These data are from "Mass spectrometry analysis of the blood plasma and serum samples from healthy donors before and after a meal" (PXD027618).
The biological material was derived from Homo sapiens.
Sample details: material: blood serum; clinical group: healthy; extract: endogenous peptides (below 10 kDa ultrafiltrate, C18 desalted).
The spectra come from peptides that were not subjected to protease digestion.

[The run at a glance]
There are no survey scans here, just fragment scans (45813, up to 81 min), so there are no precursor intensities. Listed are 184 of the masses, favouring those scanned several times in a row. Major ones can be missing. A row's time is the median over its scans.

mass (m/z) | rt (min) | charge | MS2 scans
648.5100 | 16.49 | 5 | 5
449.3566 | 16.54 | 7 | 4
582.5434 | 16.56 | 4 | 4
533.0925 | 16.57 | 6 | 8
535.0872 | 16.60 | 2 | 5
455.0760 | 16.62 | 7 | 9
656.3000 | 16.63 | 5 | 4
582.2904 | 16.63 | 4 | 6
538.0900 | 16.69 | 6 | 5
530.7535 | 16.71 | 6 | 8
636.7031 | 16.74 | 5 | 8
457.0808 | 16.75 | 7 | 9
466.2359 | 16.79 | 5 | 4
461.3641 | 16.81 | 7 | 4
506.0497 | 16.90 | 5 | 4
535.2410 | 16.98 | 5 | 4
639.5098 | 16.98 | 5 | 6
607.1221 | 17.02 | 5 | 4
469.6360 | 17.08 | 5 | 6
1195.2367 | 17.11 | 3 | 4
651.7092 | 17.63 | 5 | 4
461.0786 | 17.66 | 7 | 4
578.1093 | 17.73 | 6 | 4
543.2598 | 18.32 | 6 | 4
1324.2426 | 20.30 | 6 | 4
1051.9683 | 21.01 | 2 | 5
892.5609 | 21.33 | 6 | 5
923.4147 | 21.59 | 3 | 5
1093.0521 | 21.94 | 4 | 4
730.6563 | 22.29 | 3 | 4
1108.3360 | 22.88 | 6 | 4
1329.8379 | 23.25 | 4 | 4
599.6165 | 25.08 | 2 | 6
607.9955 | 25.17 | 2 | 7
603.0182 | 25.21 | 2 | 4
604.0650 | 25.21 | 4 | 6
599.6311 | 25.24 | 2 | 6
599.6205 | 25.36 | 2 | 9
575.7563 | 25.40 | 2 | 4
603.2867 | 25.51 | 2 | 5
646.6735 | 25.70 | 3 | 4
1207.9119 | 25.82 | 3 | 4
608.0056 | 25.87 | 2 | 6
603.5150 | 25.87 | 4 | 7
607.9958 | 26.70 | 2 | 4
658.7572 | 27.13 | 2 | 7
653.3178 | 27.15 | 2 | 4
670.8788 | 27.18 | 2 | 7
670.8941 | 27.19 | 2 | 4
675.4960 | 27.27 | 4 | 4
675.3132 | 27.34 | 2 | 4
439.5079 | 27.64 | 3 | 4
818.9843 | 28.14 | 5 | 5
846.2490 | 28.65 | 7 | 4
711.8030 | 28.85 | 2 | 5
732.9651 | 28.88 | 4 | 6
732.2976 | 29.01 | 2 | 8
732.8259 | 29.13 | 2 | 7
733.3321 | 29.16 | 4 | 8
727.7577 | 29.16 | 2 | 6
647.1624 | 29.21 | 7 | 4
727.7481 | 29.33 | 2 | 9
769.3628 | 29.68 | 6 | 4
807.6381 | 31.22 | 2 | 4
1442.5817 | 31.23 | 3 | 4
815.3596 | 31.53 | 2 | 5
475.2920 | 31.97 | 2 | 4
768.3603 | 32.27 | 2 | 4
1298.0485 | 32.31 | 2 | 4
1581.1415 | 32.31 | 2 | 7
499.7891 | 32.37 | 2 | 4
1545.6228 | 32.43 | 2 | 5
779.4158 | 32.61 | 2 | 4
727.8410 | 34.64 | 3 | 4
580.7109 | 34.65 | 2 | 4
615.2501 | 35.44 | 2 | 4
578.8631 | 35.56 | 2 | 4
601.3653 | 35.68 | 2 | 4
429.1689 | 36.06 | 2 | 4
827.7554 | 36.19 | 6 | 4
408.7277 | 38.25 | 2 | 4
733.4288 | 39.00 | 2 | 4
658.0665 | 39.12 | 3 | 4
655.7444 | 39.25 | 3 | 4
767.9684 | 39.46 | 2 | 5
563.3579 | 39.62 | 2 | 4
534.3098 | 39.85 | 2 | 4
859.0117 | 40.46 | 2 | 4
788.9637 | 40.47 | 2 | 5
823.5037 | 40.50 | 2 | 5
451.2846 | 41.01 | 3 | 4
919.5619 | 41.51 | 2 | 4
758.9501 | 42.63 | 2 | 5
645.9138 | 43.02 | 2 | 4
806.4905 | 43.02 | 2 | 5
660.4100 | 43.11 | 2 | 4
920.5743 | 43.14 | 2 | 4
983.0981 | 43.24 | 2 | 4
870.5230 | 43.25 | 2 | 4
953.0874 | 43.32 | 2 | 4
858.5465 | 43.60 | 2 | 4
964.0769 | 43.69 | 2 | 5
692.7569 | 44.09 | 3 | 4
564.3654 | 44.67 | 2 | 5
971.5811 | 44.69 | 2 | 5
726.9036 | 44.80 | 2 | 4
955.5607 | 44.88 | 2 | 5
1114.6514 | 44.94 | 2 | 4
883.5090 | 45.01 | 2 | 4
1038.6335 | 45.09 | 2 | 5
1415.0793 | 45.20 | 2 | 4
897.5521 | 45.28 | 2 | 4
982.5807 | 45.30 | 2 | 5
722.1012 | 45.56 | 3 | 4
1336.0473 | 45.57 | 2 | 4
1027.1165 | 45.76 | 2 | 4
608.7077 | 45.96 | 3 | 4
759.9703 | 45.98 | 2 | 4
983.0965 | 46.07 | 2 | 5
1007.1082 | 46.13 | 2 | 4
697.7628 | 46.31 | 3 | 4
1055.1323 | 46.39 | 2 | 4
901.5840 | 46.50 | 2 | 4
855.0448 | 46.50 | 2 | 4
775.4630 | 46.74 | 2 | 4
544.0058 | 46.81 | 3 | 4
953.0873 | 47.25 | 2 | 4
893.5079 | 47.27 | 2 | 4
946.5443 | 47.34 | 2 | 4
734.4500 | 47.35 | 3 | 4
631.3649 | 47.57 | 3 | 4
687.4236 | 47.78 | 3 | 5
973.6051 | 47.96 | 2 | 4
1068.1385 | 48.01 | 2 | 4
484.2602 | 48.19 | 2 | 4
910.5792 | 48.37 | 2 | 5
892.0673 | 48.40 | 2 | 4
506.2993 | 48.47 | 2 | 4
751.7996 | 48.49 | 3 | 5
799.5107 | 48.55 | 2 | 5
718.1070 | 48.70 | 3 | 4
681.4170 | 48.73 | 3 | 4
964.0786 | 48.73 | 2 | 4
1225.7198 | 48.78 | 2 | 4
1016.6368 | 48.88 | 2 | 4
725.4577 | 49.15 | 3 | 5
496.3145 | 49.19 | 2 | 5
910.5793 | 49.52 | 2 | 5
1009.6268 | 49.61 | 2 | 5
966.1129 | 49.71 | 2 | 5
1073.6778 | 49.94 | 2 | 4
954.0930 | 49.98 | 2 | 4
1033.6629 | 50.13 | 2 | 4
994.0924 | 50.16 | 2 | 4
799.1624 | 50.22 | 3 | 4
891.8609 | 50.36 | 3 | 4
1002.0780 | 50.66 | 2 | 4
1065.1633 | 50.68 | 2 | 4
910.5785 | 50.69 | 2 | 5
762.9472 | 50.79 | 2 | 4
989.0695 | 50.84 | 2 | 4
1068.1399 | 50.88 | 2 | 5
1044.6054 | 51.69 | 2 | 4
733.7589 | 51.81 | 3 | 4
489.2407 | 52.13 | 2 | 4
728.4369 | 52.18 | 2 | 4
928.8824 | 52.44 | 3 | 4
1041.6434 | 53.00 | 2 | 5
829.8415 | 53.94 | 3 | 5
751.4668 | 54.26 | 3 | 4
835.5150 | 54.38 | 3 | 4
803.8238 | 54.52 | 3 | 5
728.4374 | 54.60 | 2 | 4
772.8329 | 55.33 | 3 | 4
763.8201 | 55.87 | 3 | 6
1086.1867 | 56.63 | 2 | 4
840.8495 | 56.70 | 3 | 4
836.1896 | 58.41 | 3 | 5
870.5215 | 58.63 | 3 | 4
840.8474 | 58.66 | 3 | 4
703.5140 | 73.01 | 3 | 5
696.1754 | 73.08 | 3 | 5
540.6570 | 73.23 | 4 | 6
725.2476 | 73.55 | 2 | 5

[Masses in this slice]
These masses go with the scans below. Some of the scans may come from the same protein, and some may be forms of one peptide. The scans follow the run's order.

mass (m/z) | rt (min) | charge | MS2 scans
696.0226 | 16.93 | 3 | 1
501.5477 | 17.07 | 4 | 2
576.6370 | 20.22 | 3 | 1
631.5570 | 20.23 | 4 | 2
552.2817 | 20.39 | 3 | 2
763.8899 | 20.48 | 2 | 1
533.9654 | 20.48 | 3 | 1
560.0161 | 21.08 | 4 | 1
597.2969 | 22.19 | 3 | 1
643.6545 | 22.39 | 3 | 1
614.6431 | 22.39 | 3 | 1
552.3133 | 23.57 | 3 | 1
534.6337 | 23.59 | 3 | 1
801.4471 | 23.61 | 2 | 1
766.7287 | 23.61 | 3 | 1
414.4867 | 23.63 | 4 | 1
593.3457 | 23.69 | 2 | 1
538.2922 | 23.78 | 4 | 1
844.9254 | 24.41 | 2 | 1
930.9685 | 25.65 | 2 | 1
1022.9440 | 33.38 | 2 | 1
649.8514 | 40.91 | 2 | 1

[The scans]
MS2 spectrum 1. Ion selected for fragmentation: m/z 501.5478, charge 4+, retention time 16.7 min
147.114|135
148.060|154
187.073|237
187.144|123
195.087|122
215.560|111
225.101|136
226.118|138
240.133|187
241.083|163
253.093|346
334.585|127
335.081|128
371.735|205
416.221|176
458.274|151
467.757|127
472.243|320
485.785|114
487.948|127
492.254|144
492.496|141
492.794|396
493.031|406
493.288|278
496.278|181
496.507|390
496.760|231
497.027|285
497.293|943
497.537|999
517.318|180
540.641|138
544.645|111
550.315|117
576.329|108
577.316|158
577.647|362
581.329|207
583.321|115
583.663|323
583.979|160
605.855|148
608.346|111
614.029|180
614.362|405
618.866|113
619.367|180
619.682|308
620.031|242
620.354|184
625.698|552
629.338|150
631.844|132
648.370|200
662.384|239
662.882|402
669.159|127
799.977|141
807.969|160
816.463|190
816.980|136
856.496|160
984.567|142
Peak labels: y1 +K = 147.114, y4 +EKL = 517.318, y5 +M = 648.370, y13++ = 816.463, y13+++ = 544.645, y15+++ +DK = 625.698, b8++ = 485.785, b9++ +E = 550.315, b10++ +K = 614.362, b12+++ +KM = 496.278, b15+++ +EKL = 619.682, y13-NH3++ = 807.969, b2-H2O = 226.118, b10-NH3++ = 605.855, precursor-H2O++++ = 497.027, precursor-NH3++++ = 497.293, precursor-NH3++++ isotope = 497.537
First choice: KDKTLLRDEKKMEKLK (99%)

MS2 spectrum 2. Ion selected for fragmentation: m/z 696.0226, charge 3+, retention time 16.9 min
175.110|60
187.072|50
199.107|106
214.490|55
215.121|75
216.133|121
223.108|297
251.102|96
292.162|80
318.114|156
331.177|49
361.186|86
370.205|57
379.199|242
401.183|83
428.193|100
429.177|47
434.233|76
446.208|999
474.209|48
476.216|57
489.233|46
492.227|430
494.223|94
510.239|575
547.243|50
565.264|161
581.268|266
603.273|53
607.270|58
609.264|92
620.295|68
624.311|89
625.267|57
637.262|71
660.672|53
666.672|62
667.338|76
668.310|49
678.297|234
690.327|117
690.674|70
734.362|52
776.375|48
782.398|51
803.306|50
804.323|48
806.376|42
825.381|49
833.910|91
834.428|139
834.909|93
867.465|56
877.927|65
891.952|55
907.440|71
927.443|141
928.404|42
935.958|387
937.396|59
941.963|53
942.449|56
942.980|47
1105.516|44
Peak labels: y6 = 734.362, y8++ +KD = 489.233, y9 +Q = 1105.516, y15++ = 833.910, y16++ +F = 907.440, y17++ +G = 935.958, y17+++ = 624.311, b2 +SK = 216.133, b16++ = 877.927, b17++ +K = 941.963, y2-NH3 = 187.072, y15-NH3++ = 825.381, y17-NH3++ = 927.443, b2-NH3 = 199.107, b13-NH3++ = 668.310, precursor-NH3+++ = 690.327, b17++ isotope = 942.449
First choice: SKGFGGKYGVQKDRMDKNA (90%)

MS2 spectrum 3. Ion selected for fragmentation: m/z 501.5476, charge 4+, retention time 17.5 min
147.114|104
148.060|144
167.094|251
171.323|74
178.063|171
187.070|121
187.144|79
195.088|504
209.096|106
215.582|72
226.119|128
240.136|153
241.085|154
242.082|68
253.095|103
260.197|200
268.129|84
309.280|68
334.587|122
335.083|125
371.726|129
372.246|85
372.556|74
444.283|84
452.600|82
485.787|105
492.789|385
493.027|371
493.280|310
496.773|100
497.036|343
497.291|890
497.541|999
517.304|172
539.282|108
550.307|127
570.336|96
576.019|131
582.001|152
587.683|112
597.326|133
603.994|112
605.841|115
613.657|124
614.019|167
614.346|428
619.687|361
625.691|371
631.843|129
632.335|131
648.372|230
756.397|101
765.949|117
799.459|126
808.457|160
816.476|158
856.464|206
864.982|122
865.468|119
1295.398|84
Same precursor as scan 1. Recurring here: that scan's b8++, b9++, b15+++, y1, y5, y13++ and y15+++.
Peak labels: y1 +K = 147.114, y2 +L = 260.197, y5 +MEK = 648.372, y8++ +EKK = 517.304, y12++ = 765.949, y13++ +T = 816.476, y15+++ +DK = 625.691, b8++ = 485.787, b9++ +E = 550.307, b10++ +K = 614.346, b11+++ +K = 452.600, b13++ +ME = 808.457, b13+++ = 539.282, b14+++ +K = 582.001, b15+++ +L = 619.687, y7-NH3++ = 444.283, b2-H2O = 226.119, b10-NH3++ = 605.841, precursor-H2O++++ = 497.036, precursor-NH3++++ = 497.291, precursor-NH3++++ isotope = 497.541
First choice: KDKTLLRDEKKMEKLK (99%)

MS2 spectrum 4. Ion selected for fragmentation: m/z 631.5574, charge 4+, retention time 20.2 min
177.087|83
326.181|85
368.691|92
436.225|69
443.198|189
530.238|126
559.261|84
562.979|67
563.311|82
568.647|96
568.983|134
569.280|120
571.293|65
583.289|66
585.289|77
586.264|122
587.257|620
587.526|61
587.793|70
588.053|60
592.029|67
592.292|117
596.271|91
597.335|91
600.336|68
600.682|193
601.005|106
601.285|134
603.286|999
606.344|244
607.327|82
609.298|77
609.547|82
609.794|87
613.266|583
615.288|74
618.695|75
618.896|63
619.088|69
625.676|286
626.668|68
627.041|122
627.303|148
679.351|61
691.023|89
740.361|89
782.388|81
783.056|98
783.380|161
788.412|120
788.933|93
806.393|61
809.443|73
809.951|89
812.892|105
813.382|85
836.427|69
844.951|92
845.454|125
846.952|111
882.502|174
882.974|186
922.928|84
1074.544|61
Peak labels: y2 +SA = 177.087, y15++ = 812.892, y17++ +GY = 922.928, b7 = 679.351, b8++ +G = 368.691, b12++ = 571.293, b21+++ = 740.361, b22+++ +K = 783.056, precursor-NH3++++ = 627.303, b22+++ isotope = 783.380, y15++ isotope = 813.382
First choice: TGPKASHGYGGKFGVEQDRMDKSA (90%)

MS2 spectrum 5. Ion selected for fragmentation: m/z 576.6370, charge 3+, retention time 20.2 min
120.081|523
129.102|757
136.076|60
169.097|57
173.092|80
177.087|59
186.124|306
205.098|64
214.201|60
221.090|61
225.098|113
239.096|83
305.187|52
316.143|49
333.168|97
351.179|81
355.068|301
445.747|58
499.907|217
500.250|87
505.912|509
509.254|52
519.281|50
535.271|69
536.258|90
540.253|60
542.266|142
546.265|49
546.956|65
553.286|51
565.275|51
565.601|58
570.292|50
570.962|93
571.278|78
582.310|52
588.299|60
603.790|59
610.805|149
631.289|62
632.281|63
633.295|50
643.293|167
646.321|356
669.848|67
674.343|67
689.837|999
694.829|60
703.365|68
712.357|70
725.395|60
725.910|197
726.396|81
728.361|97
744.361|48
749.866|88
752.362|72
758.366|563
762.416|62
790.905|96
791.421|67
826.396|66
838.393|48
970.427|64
Peak labels: y2 +SA = 177.087, y3 +K = 305.187, y5 +VD = 519.281, y7 +DK = 762.416, y8++ +K = 445.747, y11++ +GID = 588.299, y12++ +Y = 669.848, y15++ +GGK = 790.905, b2 +FG = 205.098, b5 +GKY = 553.286, b8 +GID = 838.393, b13++ = 712.357, y7-H2O = 744.361, y13-NH3++ = 725.395, b5-H2O = 535.271, b5-NH3 = 536.258, b12-NH3++ = 646.321, b13-H2O++ = 703.365, precursor-NH3+++ = 570.962, imm. F = 120.081, imm. Y = 136.076
First choice: FGGKYGIDKDKVDKSA (99%)

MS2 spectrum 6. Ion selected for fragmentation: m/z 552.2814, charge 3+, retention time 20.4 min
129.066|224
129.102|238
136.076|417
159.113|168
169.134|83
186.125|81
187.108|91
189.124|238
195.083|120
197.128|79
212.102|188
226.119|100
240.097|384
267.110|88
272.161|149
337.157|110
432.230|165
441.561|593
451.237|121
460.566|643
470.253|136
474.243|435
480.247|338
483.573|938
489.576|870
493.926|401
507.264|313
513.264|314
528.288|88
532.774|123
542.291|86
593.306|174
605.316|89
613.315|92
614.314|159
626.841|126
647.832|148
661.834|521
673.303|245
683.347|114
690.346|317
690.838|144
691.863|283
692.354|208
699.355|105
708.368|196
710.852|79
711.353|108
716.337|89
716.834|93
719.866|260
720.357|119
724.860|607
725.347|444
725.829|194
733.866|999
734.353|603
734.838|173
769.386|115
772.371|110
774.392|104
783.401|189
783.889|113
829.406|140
Peak labels: y2 +VA = 189.124, y12++ = 626.841, y13++ +Y = 708.368, b2 +[Gln->pyro-Glu]-QQ = 240.097, b5 +YNR = 673.303, b5++ = 337.157, b6 +V = 772.371, b7 +G = 829.406, b10++ +KVE = 593.306, b11++ +H = 661.834, b12++ +G = 690.346, b13++ +S = 733.866, b14++ +V = 783.401, y13-H2O++ = 699.355, b13-H2O++ = 724.860, b13-NH3++ = 725.347, b14-H2O++ = 774.392, a2 = 212.102, imm. Y = 136.076, b12++ isotope = 690.838, b14++ isotope = 783.889
First choice: [Gln->pyro-Glu]-QQYNRVGKVEHGSVA (99%)

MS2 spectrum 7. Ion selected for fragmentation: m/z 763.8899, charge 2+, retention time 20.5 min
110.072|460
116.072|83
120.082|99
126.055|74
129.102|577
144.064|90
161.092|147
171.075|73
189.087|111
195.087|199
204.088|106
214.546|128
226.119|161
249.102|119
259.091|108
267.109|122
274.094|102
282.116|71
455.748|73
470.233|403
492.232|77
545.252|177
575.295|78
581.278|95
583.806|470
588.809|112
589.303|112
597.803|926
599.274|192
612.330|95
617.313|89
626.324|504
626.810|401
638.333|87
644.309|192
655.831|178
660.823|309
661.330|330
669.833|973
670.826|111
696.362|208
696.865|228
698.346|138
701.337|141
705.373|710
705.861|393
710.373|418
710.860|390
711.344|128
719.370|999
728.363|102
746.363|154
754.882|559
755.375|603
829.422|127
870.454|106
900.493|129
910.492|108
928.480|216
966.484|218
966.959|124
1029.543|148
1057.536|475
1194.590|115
Compared with scan 6, this peptide measures about 128.06 Da lighter. Shifted by that mass, divided by the ion's charge: scan 6's b5 to 545.252 (b4 here), b6 to 644.309 (b5 here), b7 to 701.337 (b6 here), b11++ to 597.803 (b10++ here), b12++ to 626.324 (b11++ here).
Peak labels: y5 = 470.233, y6 +E = 599.274, y7 +V = 698.346, b4 = 545.252, b5 +V = 644.309, b6 +G = 701.337, b7 +K = 829.422, b8 +V = 928.480, b9 +E = 1057.536, b10 +H = 1194.590, b10++ = 597.803, b11++ +G = 626.324, b12++ +S = 669.833, b13++ +V = 719.370, y6-H2O = 581.278, b8-H2O = 910.492, b8-H2O++ = 455.748, b10-H2O++ = 588.809, b10-NH3++ = 589.303, b11-H2O++ = 617.313, b12-H2O++ = 660.823, b12-NH3++ = 661.330, b13-H2O++ = 710.373, b13-NH3++ = 710.860, a8 = 900.493, a9 = 1029.543, precursor-H2O++ = 754.882, precursor-NH3++ = 755.375, internal-HG = 195.087, internal-EH-H2O = 249.102, internal-EH = 267.109, internal-HGS = 282.116, imm. H = 110.072
First choice: [Gln->pyro-Glu]-QYNRVGKVEHGSVA (99%)

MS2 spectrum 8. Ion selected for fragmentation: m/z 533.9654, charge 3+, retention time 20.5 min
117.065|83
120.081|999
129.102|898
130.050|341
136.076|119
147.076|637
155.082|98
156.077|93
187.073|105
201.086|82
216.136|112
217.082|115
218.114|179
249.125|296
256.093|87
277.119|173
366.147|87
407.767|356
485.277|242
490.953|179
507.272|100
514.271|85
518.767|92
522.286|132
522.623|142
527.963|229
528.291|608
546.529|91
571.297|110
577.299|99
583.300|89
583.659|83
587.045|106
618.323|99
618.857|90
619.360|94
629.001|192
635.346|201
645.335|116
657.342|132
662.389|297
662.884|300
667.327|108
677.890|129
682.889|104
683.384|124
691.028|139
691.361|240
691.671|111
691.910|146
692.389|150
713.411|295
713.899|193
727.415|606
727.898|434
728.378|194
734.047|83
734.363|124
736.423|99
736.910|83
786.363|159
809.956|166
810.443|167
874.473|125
Peak labels: y1 +Q = 147.076, y2 +A = 218.114, y7++ = 407.767, y12+++ = 490.953, b4 = 528.291, b5 +E = 657.342, b6 +E = 786.363, b8++ +AR = 507.272, b9++ +K = 571.297, b10++ +K = 635.346, b11++ +L = 691.910, b12++ +A = 727.415, y1-NH3 = 130.050, y2-NH3 = 201.086, b11-H2O++ = 682.889, b11-NH3++ = 683.384, precursor-H2O+++ = 527.963, internal-EARK = 485.277
First choice: ERELEEARKKLAQ (98%)

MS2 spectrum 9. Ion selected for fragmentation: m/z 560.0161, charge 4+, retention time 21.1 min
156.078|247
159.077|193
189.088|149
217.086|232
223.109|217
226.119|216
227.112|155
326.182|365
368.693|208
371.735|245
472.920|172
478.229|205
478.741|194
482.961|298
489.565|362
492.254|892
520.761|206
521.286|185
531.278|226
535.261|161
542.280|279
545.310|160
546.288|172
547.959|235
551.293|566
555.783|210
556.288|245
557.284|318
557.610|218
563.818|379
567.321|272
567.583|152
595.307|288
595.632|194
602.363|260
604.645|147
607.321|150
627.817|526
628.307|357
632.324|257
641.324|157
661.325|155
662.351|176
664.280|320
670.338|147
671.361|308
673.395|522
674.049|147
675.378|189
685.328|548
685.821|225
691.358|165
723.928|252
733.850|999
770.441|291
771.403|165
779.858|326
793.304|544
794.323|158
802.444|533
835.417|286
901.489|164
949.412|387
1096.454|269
Peak labels: y5 = 664.280, y6 +E = 793.304, y8 +GV = 949.412, y9 +F = 1096.454, y11++ +GK = 641.324, y14++ +GYG = 779.858, y18+++ = 661.325, b2 +TG = 159.077, b6 = 542.280, b8++ +HG = 368.693, b10++ +YG = 478.741, b7-NH3 = 662.351, precursor-NH3++++ = 555.783
First choice: TGPKASHGYGGKFGVEQDRMD (99%)

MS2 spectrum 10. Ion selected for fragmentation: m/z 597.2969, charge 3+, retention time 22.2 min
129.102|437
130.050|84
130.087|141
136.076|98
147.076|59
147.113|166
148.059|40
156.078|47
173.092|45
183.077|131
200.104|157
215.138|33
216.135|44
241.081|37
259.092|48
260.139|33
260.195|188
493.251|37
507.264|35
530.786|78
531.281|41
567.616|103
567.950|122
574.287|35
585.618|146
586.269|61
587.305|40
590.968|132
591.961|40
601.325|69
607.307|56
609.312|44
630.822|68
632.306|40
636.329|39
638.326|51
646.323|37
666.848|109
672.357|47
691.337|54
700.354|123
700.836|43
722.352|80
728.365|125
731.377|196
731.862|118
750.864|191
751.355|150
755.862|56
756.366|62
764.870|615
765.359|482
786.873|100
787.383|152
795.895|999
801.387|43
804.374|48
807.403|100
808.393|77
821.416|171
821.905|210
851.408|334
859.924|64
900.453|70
Peak labels: y1 +E = 148.059, y6 = 804.374, y9++ +LRK = 601.325, y10++ +M = 666.848, y11++ +E = 731.377, y12++ +E = 795.895, y13++ +Q = 859.924, b2 +AQ = 200.104, b10++ = 636.329, b11++ +E = 700.836, b13++ +LE = 821.905, y1-H2O = 130.050, y2-H2O = 259.092, y11-H2O++ = 722.352, y12-H2O++ = 786.873, y12-NH3++ = 787.383, y13-NH3++ = 851.408, b2-NH3 = 183.077
First choice: AQEEMLRKERELEE (99%)

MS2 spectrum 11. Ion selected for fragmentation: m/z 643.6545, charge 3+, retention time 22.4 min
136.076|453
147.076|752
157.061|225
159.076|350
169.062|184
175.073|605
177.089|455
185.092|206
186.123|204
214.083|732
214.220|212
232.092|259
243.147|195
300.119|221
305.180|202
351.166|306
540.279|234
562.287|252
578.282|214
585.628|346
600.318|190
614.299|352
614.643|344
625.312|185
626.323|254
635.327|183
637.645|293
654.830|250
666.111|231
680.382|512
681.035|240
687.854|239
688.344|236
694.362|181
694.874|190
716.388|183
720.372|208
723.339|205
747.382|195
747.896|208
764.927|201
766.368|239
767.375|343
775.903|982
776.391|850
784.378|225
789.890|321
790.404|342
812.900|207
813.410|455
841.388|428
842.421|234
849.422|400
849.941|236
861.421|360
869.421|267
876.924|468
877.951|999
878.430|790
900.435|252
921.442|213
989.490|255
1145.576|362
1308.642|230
Peak labels: y2 +SA = 177.089, y3 +K = 305.180, y7 = 790.404, y8 +A = 861.421, y9 +Q = 989.490, y11 +GV = 1145.576, y12 +Y = 1308.642, y12++ = 654.830, y14++ +GK = 747.382, y15++ +G = 775.903, y16++ +F = 849.422, y17++ +G = 877.951, y17+++ = 585.628, y18++ +S = 921.442, y18+++ = 614.643, b2 +SS = 175.073, b3 +G = 232.092, b8 = 784.378, b9 +G = 841.388, b16++ = 812.900, b17++ +K = 876.924, y2-H2O = 159.076, y15-NH3++ = 767.375, y17-NH3++ = 869.421, b2-H2O = 157.061, b3-H2O = 214.083, b8-H2O = 766.368, a2 = 147.076, precursor-H2O+++ = 637.645, internal-GK = 186.123, internal-GGK = 243.147, imm. Y = 136.076, y14++ isotope = 747.896, y15++ isotope = 776.391
First choice: SSGFGGKYGVQADRVDKSA (99%)

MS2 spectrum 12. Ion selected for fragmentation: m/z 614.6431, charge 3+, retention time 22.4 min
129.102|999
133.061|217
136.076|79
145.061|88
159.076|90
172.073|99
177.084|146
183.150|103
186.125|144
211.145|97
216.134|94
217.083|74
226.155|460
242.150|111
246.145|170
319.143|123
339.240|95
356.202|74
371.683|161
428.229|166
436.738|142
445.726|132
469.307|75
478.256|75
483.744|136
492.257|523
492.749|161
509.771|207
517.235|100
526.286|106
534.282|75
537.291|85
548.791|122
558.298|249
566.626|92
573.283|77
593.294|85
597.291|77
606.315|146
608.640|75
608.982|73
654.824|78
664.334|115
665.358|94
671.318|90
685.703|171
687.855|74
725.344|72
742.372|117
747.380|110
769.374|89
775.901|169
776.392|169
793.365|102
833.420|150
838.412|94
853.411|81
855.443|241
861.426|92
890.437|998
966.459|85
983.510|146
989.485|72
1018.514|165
Against scan 11, this peptide measures about 87.03 Da lighter. Recurring here: scan 11's y2, y8, y9, y12++, y14++ and y15++. Moved by the same mass, divided by the ion's charge: that scan's b3 to 145.061 (b2 here), b16++ to 769.374 (b15++ here), b17++ to 833.420 (b16++ here).
Peak labels: y2 +SA = 177.084, y8 = 861.426, y9 +Q = 989.485, y11++ +GV = 573.283, y12++ +Y = 654.824, y14++ +GK = 747.380, y15++ +G = 775.901, y16+++ +F = 566.626, b2 +SG = 145.061, b6 = 534.282, b9 +YGV = 853.411, b15++ = 769.374, b16++ +K = 833.420, y2-H2O = 159.076, b6-NH3 = 517.235, precursor-H2O+++ = 608.640, precursor-NH3+++ = 608.982, imm. Y = 136.076, y15++ isotope = 776.392
First choice: SGFGGKYGVQADRVDKSA (99%)

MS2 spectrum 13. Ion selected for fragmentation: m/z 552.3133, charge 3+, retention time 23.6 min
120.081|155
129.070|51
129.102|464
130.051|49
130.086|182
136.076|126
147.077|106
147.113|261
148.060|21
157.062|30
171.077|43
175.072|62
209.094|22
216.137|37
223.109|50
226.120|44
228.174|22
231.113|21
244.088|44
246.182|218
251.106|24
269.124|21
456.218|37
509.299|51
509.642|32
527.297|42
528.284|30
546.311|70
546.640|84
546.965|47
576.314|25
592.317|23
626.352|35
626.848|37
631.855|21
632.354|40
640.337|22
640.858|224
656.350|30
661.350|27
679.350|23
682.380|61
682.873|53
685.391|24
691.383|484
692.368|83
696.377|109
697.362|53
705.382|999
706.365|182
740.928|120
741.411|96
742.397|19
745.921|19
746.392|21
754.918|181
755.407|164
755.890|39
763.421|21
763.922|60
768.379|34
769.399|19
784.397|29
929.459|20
Peak labels: y1 +K = 147.113, y2 +V = 246.182, y11++ = 685.391, y12+++ +R = 509.299, b4 = 528.284, b6 +QQ = 784.397, b8++ +IR = 527.297, b10++ +IN = 640.858, b11++ +E = 705.382, b12++ +V = 754.918, y1-H2O = 129.102, y1-NH3 = 130.086, y2-H2O = 228.174, b2-NH3 = 269.124, b10-H2O++ = 631.855, b10-NH3++ = 632.354, b11-H2O++ = 696.377, b12-H2O++ = 745.921, b12-NH3++ = 746.392, precursor-H2O+++ = 546.311, precursor-NH3+++ = 546.640, y12+++ isotope = 509.642, precursor-NH3+++ isotope = 546.965, b12++ isotope = 755.407
First choice: ERELQQIRINEVK (99%)

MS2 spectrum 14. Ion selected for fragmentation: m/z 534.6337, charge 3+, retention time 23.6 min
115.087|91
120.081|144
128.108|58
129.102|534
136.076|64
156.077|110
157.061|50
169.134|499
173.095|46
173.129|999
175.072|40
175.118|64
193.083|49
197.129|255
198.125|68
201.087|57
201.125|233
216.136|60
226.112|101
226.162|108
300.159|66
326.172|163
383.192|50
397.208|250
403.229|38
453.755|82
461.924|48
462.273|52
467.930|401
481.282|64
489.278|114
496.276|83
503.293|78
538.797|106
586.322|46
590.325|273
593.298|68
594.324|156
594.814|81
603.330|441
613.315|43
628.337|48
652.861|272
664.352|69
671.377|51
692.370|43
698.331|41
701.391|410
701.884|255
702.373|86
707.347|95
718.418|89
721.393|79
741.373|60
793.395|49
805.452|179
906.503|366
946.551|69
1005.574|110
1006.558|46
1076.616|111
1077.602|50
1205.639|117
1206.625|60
Peak labels: y1 +R = 175.118, y4 +SNI = 489.278, y5 +T = 590.325, y6 +K = 718.418, y7 +S = 805.452, y7++ = 403.229, y8 +T = 906.503, y8++ = 453.755, y9 +V = 1005.574, y9++ = 503.293, y10 +A = 1076.616, y10++ = 538.797, y11 +E = 1205.639, y11++ = 603.330, y12++ +V = 652.861, y13++ +P = 701.391, y13+++ = 467.930, b2 +TV = 201.125, y11-H2O++ = 594.324, y11-NH3++ = 594.814, y13-H2O++ = 692.370, a2 = 173.129, internal-VP-CO = 169.134, internal-EA-CO = 173.095, internal-VP = 197.129, internal-SK-H2O = 198.125, internal-EA = 201.087, internal-SK = 216.136, internal-VEA = 300.159, internal-PVE = 326.172, internal-PVEA = 397.208, internal-PVEAV = 496.276, y13++ isotope = 701.884, y10 isotope = 1077.602, y11 isotope = 1206.625
First choice: TVPVEAVTSKTSNIR (99%)

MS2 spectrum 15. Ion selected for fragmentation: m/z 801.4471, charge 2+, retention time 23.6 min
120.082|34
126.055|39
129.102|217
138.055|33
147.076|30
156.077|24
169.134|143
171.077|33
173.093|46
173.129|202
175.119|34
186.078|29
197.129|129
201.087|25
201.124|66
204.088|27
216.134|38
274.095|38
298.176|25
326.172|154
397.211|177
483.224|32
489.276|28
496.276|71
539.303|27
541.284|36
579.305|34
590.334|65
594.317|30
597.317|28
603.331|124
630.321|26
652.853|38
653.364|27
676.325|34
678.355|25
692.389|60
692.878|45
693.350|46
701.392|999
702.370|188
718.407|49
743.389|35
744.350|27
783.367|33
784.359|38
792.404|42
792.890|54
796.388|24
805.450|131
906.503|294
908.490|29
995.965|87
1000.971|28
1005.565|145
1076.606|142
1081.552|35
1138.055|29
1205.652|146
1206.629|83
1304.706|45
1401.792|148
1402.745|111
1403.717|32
Same neutral mass as scan 14, at another charge and at about the same time. Recurring here: that scan's y7, y8, y9, y10, y11, y11++, y12++ and y13++.
Peak labels: y1 +R = 175.119, y4 +SNI = 489.276, y5 +T = 590.334, y6 +K = 718.407, y7 +S = 805.450, y8 +T = 906.503, y9 +V = 1005.565, y10 +A = 1076.606, y11 +E = 1205.652, y11++ = 603.331, y12 +V = 1304.706, y12++ = 652.853, y13 +P = 1401.792, y13++ = 701.392, b2 +TV = 201.124, b3 +P = 298.176, b6 +VEA = 597.317, y11-H2O++ = 594.317, y13-H2O++ = 692.389, y13-NH3++ = 692.878, b6-H2O = 579.305, a2 = 173.129, internal-VP-CO = 169.134, internal-EA-CO = 173.093, internal-VP = 197.129, internal-EA = 201.087, internal-SK = 216.134, internal-PVE = 326.172, internal-PVEA = 397.211, internal-PVEAV = 496.276, y12++ isotope = 653.364
First choice: TVPVEAVTSKTSNIR (99%)

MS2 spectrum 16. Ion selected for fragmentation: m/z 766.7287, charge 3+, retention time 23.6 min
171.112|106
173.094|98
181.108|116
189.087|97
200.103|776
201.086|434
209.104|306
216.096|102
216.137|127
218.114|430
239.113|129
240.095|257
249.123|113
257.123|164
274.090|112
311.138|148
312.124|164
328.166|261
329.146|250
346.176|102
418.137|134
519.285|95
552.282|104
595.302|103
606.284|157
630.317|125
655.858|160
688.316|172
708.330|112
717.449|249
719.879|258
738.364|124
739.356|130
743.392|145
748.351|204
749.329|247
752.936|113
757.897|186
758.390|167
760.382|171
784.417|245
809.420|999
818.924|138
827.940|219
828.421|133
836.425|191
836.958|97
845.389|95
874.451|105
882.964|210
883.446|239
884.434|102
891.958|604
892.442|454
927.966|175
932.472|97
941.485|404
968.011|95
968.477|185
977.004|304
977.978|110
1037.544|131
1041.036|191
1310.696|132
Peak labels: y2 +QA = 218.114, y3 +Q = 346.176, b2 +HA = 209.104, b10 = 1037.544, b10++ = 519.285, b13 +SSV = 1310.696, b13++ = 655.858, b14++ +Q = 719.879, b15++ +E = 784.417, b16++ +S = 827.940, b17++ +Q = 891.958, b18++ +V = 941.485, b19++ +A = 977.004, b20++ +Q = 1041.036, y2-H2O = 200.103, y2-NH3 = 201.086, y3-H2O = 328.166, y3-NH3 = 329.146, b8-NH3 = 836.425, b16-H2O++ = 818.924, b17-H2O++ = 882.964, b17-NH3++ = 883.446, b18-H2O++ = 932.472, b19-H2O++ = 968.011, b19-NH3++ = 968.477, a2 = 181.108, internal-VA = 171.112, internal-AT = 173.094, internal-SQ = 216.096, internal-QQ = 257.123
First choice: HATKTAKDALSSVQESQVAQQA (90%)

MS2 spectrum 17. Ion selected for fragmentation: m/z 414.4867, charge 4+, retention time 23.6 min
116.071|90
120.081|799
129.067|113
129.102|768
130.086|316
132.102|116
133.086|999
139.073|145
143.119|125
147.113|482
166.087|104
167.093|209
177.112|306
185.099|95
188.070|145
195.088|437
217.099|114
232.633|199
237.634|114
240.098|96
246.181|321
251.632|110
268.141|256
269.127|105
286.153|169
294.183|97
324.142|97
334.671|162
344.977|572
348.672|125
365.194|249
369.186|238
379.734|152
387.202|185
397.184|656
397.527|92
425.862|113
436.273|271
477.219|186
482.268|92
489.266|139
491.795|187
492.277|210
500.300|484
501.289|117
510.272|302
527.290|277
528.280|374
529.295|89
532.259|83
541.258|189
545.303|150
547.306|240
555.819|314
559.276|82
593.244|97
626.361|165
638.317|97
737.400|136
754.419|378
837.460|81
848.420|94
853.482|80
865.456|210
The same neutral mass as scan 13, in a different charge state and at about the same time. Shared peaks include scan 13's b4, b8++, y1 and y2.
Peak labels: y1 +K = 147.113, y2 +V = 246.181, y4 +NE = 489.266, y6++ +RI = 379.734, y7++ +I = 436.273, y8++ +Q = 500.300, b2 +ER = 286.153, b4 +EL = 528.280, b8++ = 527.290, y1-H2O = 129.102, y1-NH3 = 130.086, y8-NH3++ = 491.795, y9-NH3++ = 555.819, b2-H2O = 268.141, b2-NH3 = 269.127, b3-H2O = 397.184, b4-H2O = 510.272, b5-H2O = 638.317, a3 = 387.202
First choice: ERELQQIRINEVK (99%)

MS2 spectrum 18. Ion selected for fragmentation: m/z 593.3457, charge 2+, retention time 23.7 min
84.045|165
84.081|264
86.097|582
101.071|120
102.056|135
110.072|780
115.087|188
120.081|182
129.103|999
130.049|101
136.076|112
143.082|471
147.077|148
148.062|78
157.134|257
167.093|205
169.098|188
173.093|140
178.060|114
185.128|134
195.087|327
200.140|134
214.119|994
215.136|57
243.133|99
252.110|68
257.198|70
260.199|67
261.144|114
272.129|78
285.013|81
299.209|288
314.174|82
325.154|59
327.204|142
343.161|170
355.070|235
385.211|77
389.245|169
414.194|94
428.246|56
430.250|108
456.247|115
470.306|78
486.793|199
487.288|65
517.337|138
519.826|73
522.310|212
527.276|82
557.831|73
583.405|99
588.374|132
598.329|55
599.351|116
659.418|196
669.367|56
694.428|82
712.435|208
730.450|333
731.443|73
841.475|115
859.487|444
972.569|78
Peak labels: y1 +E = 148.062, y2 +L = 261.144, y3 +K = 389.245, y4 +K = 517.337, y5 +A = 588.374, y6 +A = 659.418, y7 +A = 730.450, y8 +E = 859.487, y8++ = 430.250, y9 +I = 972.569, y9++ = 486.793, y10++ +A = 522.310, y11++ +A = 557.831, b2 +AA = 143.082, b3 +A = 214.119, b4 +I = 327.204, b5 +E = 456.247, b6 +A = 527.276, b7 +A = 598.329, b8 +A = 669.367, b11++ +KKL = 519.826, y1-H2O = 130.049, y2-H2O = 243.133, y7-H2O = 712.435, y8-H2O = 841.475, a2 = 115.087, a4 = 299.209, a5 = 428.246, internal-AI-CO = 157.134, internal-AI = 185.128, internal-AK = 200.140, internal-KK = 257.198, internal-EAA = 272.129, internal-AIE = 314.174, internal-EAAA = 343.161, internal-AAIE = 385.211, imm. E-H2O = 84.045, imm. K-NH3 = 84.081, imm. L/I = 86.097, imm. E = 102.056, y9++ isotope = 487.288, y7 isotope = 731.443
First choice: AAAIEAAAKKLE (99%)

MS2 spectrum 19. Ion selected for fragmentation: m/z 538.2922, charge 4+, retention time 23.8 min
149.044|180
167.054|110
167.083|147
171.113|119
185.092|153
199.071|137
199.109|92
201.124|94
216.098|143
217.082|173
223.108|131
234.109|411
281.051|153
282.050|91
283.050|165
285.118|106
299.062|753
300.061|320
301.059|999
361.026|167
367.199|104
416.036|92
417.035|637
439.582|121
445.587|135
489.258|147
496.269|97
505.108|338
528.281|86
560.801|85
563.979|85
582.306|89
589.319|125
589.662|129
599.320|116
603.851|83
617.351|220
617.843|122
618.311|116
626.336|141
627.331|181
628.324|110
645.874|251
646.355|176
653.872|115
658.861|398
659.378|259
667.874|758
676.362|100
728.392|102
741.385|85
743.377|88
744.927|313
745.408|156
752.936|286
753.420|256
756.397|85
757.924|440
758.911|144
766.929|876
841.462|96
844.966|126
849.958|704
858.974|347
Peak labels: y2 +SQ = 234.109, y6 = 618.311, b12++ = 617.351, b13++ +T = 667.874, b13+++ = 445.587, b15++ +PT = 766.929, b17++ +PS = 858.974, y2-H2O = 216.098, y2-NH3 = 217.082, b13-H2O++ = 658.861, b15-H2O++ = 757.924, b17-H2O++ = 849.958, b12++ isotope = 617.843
First choice: RPPHGPPRPGALTPTPSLSSQ (90%)

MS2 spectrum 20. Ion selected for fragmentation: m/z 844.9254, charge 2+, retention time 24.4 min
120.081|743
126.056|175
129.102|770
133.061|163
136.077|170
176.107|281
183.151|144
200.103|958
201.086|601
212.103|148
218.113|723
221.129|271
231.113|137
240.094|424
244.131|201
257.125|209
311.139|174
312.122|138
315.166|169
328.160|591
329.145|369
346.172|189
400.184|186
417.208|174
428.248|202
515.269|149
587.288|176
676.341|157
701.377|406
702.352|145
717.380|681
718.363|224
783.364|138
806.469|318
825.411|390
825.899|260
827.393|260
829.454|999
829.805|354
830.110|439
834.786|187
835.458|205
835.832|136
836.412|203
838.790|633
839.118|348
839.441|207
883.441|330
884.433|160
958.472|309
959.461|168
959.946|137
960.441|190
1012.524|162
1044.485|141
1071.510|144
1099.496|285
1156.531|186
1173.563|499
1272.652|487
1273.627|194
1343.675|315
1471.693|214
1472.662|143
Compared with scan 16, this peptide measures about 609.33 Da lighter. The peaks in common include scan 16's y2 and y3. Moved by the same mass, divided by the ion's charge: that scan's b13 to 701.377 (b7 here), b17++ to 587.288 (b11++ here).
Peak labels: y2 +QA = 218.113, y3 +Q = 346.172, y4 +A = 417.208, b2 +KD = 244.131, b3 +A = 315.166, b4 +L = 428.248, b5 +S = 515.269, b7 +SV = 701.377, b8 +Q = 829.454, b9 +E = 958.472, b11 +SQ = 1173.563, b11++ = 587.288, b12 +V = 1272.652, b13 +A = 1343.675, b14 +Q = 1471.693, y2-H2O = 200.103, y2-NH3 = 201.086, y3-H2O = 328.160, y3-NH3 = 329.145, y4-NH3 = 400.184, b11-NH3 = 1156.531, precursor-NH3++ = 836.412, b9 isotope = 959.461
First choice: KDALSSVQESQVAQQA (99%)

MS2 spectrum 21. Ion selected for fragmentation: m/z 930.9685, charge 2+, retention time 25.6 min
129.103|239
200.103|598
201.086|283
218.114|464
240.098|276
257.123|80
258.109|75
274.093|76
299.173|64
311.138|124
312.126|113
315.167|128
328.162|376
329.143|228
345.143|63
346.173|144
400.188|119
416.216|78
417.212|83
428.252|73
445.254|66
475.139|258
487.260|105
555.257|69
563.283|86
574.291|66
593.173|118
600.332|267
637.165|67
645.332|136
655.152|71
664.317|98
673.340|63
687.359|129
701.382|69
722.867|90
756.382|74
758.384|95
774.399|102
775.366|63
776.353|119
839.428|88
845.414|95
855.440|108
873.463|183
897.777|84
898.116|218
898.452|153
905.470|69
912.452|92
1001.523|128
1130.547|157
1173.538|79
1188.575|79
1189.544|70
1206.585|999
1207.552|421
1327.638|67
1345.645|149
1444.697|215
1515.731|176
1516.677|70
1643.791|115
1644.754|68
Compared with scan 20, the neutral mass is about 172.09 Da heavier. Shared peaks include that scan's y2, y3 and y4. Shifted by that mass: that scan's b2 to 416.216 (b4 here), b3 to 487.260 (b5 here), b4 to 600.332 (b6 here), b5 to 687.359 (b7 here), b7 to 873.463 (b9 here).
Peak labels: y2 +QA = 218.114, y3 +Q = 346.173, y4 +A = 417.212, b4 = 416.216, b5 +A = 487.260, b6 +L = 600.332, b7 +S = 687.359, b8 +S = 774.399, b9 +V = 873.463, b10 +Q = 1001.523, b11 +E = 1130.547, b13 +SQ = 1345.645, b13++ = 673.340, b14 +V = 1444.697, b14++ = 722.867, b15 +A = 1515.731, b15++ = 758.384, b16 +Q = 1643.791, y2-H2O = 200.103, y2-NH3 = 201.086, y3-H2O = 328.162, y3-NH3 = 329.143, y4-NH3 = 400.188, b8-H2O = 756.382, b9-H2O = 855.440, b13-H2O = 1327.638, b13-H2O++ = 664.317, internal-QVA = 299.173, internal-AKD = 315.167, internal-QES = 345.143, internal-KDAL = 428.252
First choice: TAKDALSSVQESQVAQQA (99%)

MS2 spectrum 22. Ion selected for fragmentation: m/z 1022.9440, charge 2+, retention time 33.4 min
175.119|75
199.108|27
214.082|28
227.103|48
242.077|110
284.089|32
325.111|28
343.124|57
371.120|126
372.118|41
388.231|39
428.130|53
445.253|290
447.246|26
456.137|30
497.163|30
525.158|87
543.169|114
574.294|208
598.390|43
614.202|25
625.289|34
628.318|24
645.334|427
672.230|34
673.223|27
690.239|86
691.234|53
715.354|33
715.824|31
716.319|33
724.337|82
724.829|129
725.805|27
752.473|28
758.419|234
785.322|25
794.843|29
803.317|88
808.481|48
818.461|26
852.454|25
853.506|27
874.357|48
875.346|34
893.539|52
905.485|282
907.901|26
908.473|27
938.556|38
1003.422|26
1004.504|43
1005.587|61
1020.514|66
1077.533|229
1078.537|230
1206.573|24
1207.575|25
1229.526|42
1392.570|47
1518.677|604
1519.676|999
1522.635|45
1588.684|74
Peak labels: y5 = 625.289, y11 = 1229.526, y12 +Y = 1392.570, y14 +PV = 1588.684, y14++ = 794.843, y16++ +PE = 907.901
First choice: TEPEPVYSMEAADYREAS (90%)

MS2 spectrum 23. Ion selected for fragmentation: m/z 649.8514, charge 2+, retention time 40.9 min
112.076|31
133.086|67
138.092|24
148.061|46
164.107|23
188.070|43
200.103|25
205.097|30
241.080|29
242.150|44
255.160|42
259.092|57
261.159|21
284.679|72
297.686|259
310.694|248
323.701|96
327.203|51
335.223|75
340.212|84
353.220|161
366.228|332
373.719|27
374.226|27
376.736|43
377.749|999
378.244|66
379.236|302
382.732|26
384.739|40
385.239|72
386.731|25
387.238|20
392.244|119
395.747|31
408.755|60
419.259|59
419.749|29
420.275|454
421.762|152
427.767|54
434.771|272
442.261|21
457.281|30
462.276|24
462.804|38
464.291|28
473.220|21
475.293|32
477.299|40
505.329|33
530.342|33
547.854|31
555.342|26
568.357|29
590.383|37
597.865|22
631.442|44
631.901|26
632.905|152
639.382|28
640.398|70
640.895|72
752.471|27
Peak labels: y1 +E = 148.061, b4 = 327.203, b7 +AQI = 639.382, b8 +I = 752.471, y2-H2O = 259.092
First choice: VGGIAQIIAAQEE (90%)

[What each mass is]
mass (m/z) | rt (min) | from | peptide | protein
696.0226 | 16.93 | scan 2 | SKGFGGKYGVQKDRMDKNA | CTTN
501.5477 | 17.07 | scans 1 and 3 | KDKTLLRDEKKMEKLK | TLN1
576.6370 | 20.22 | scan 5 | FGGKYGIDKDKVDKSA | CTTN
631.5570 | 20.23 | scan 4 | TGPKASHGYGGKFGVEQDRMDKSA | CTTN
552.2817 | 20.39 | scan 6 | [Gln->pyro-Glu]-QQYNRVGKVEHGSVA | TLN1
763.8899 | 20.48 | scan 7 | [Gln->pyro-Glu]-QYNRVGKVEHGSVA | TLN1
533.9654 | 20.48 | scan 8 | ERELEEARKKLAQ | TLN1 (or a close relative)
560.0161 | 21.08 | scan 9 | TGPKASHGYGGKFGVEQDRMD | CTTN
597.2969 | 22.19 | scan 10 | AQEEMLRKERELEE | TLN1
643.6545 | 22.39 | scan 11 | SSGFGGKYGVQADRVDKSA | CTTN
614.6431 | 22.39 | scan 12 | SGFGGKYGVQADRVDKSA | CTTN
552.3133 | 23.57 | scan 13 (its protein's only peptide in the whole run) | ERELQQIRINEVK | TWF2 (rests on one peptide)
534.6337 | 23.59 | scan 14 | TVPVEAVTSKTSNIR | CTTN
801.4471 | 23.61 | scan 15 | TVPVEAVTSKTSNIR | CTTN
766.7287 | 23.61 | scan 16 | HATKTAKDALSSVQESQVAQQA | APOC3
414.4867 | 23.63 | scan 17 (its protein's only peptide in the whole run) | ERELQQIRINEVK | TWF2 (rests on one peptide)
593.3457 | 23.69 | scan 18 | AAAIEAAAKKLE | TLN1
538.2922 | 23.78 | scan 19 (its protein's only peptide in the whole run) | RPPHGPPRPGALTPTPSLSSQ | ESAM (rests on one peptide)
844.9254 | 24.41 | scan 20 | KDALSSVQESQVAQQA | APOC3
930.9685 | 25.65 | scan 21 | TAKDALSSVQESQVAQQA | APOC3
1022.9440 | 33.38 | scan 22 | TEPEPVYSMEAADYREAS | CTTN
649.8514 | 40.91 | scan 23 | VGGIAQIIAAQEE | TLN1 (or a close relative)

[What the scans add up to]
- Scans 1, 3, 6, 7, 8, 10, 18 and 23: 7 peptides of Talin-1 (TLN1, Q9Y490). These scans cover residues 147-162, 434-448, 2313-2324 and 2495-2524 of its 2541 residues. 2 of the peptides could also come from a close relative.
- Scans 2, 4, 5, 9, 11, 12, 14, 15 and 22: 8 peptides of Src substrate cortactin (CTTN, Q14247). These scans cover residues 76-99, 155-173, 195-210, 303-321, 337-351 and 440-457 of its 550 residues.
- Scans 16, 20 and 21: 3 peptides of Apolipoprotein C-III (APOC3, P02656). These scans cover residues 38-59 of its 99 residues.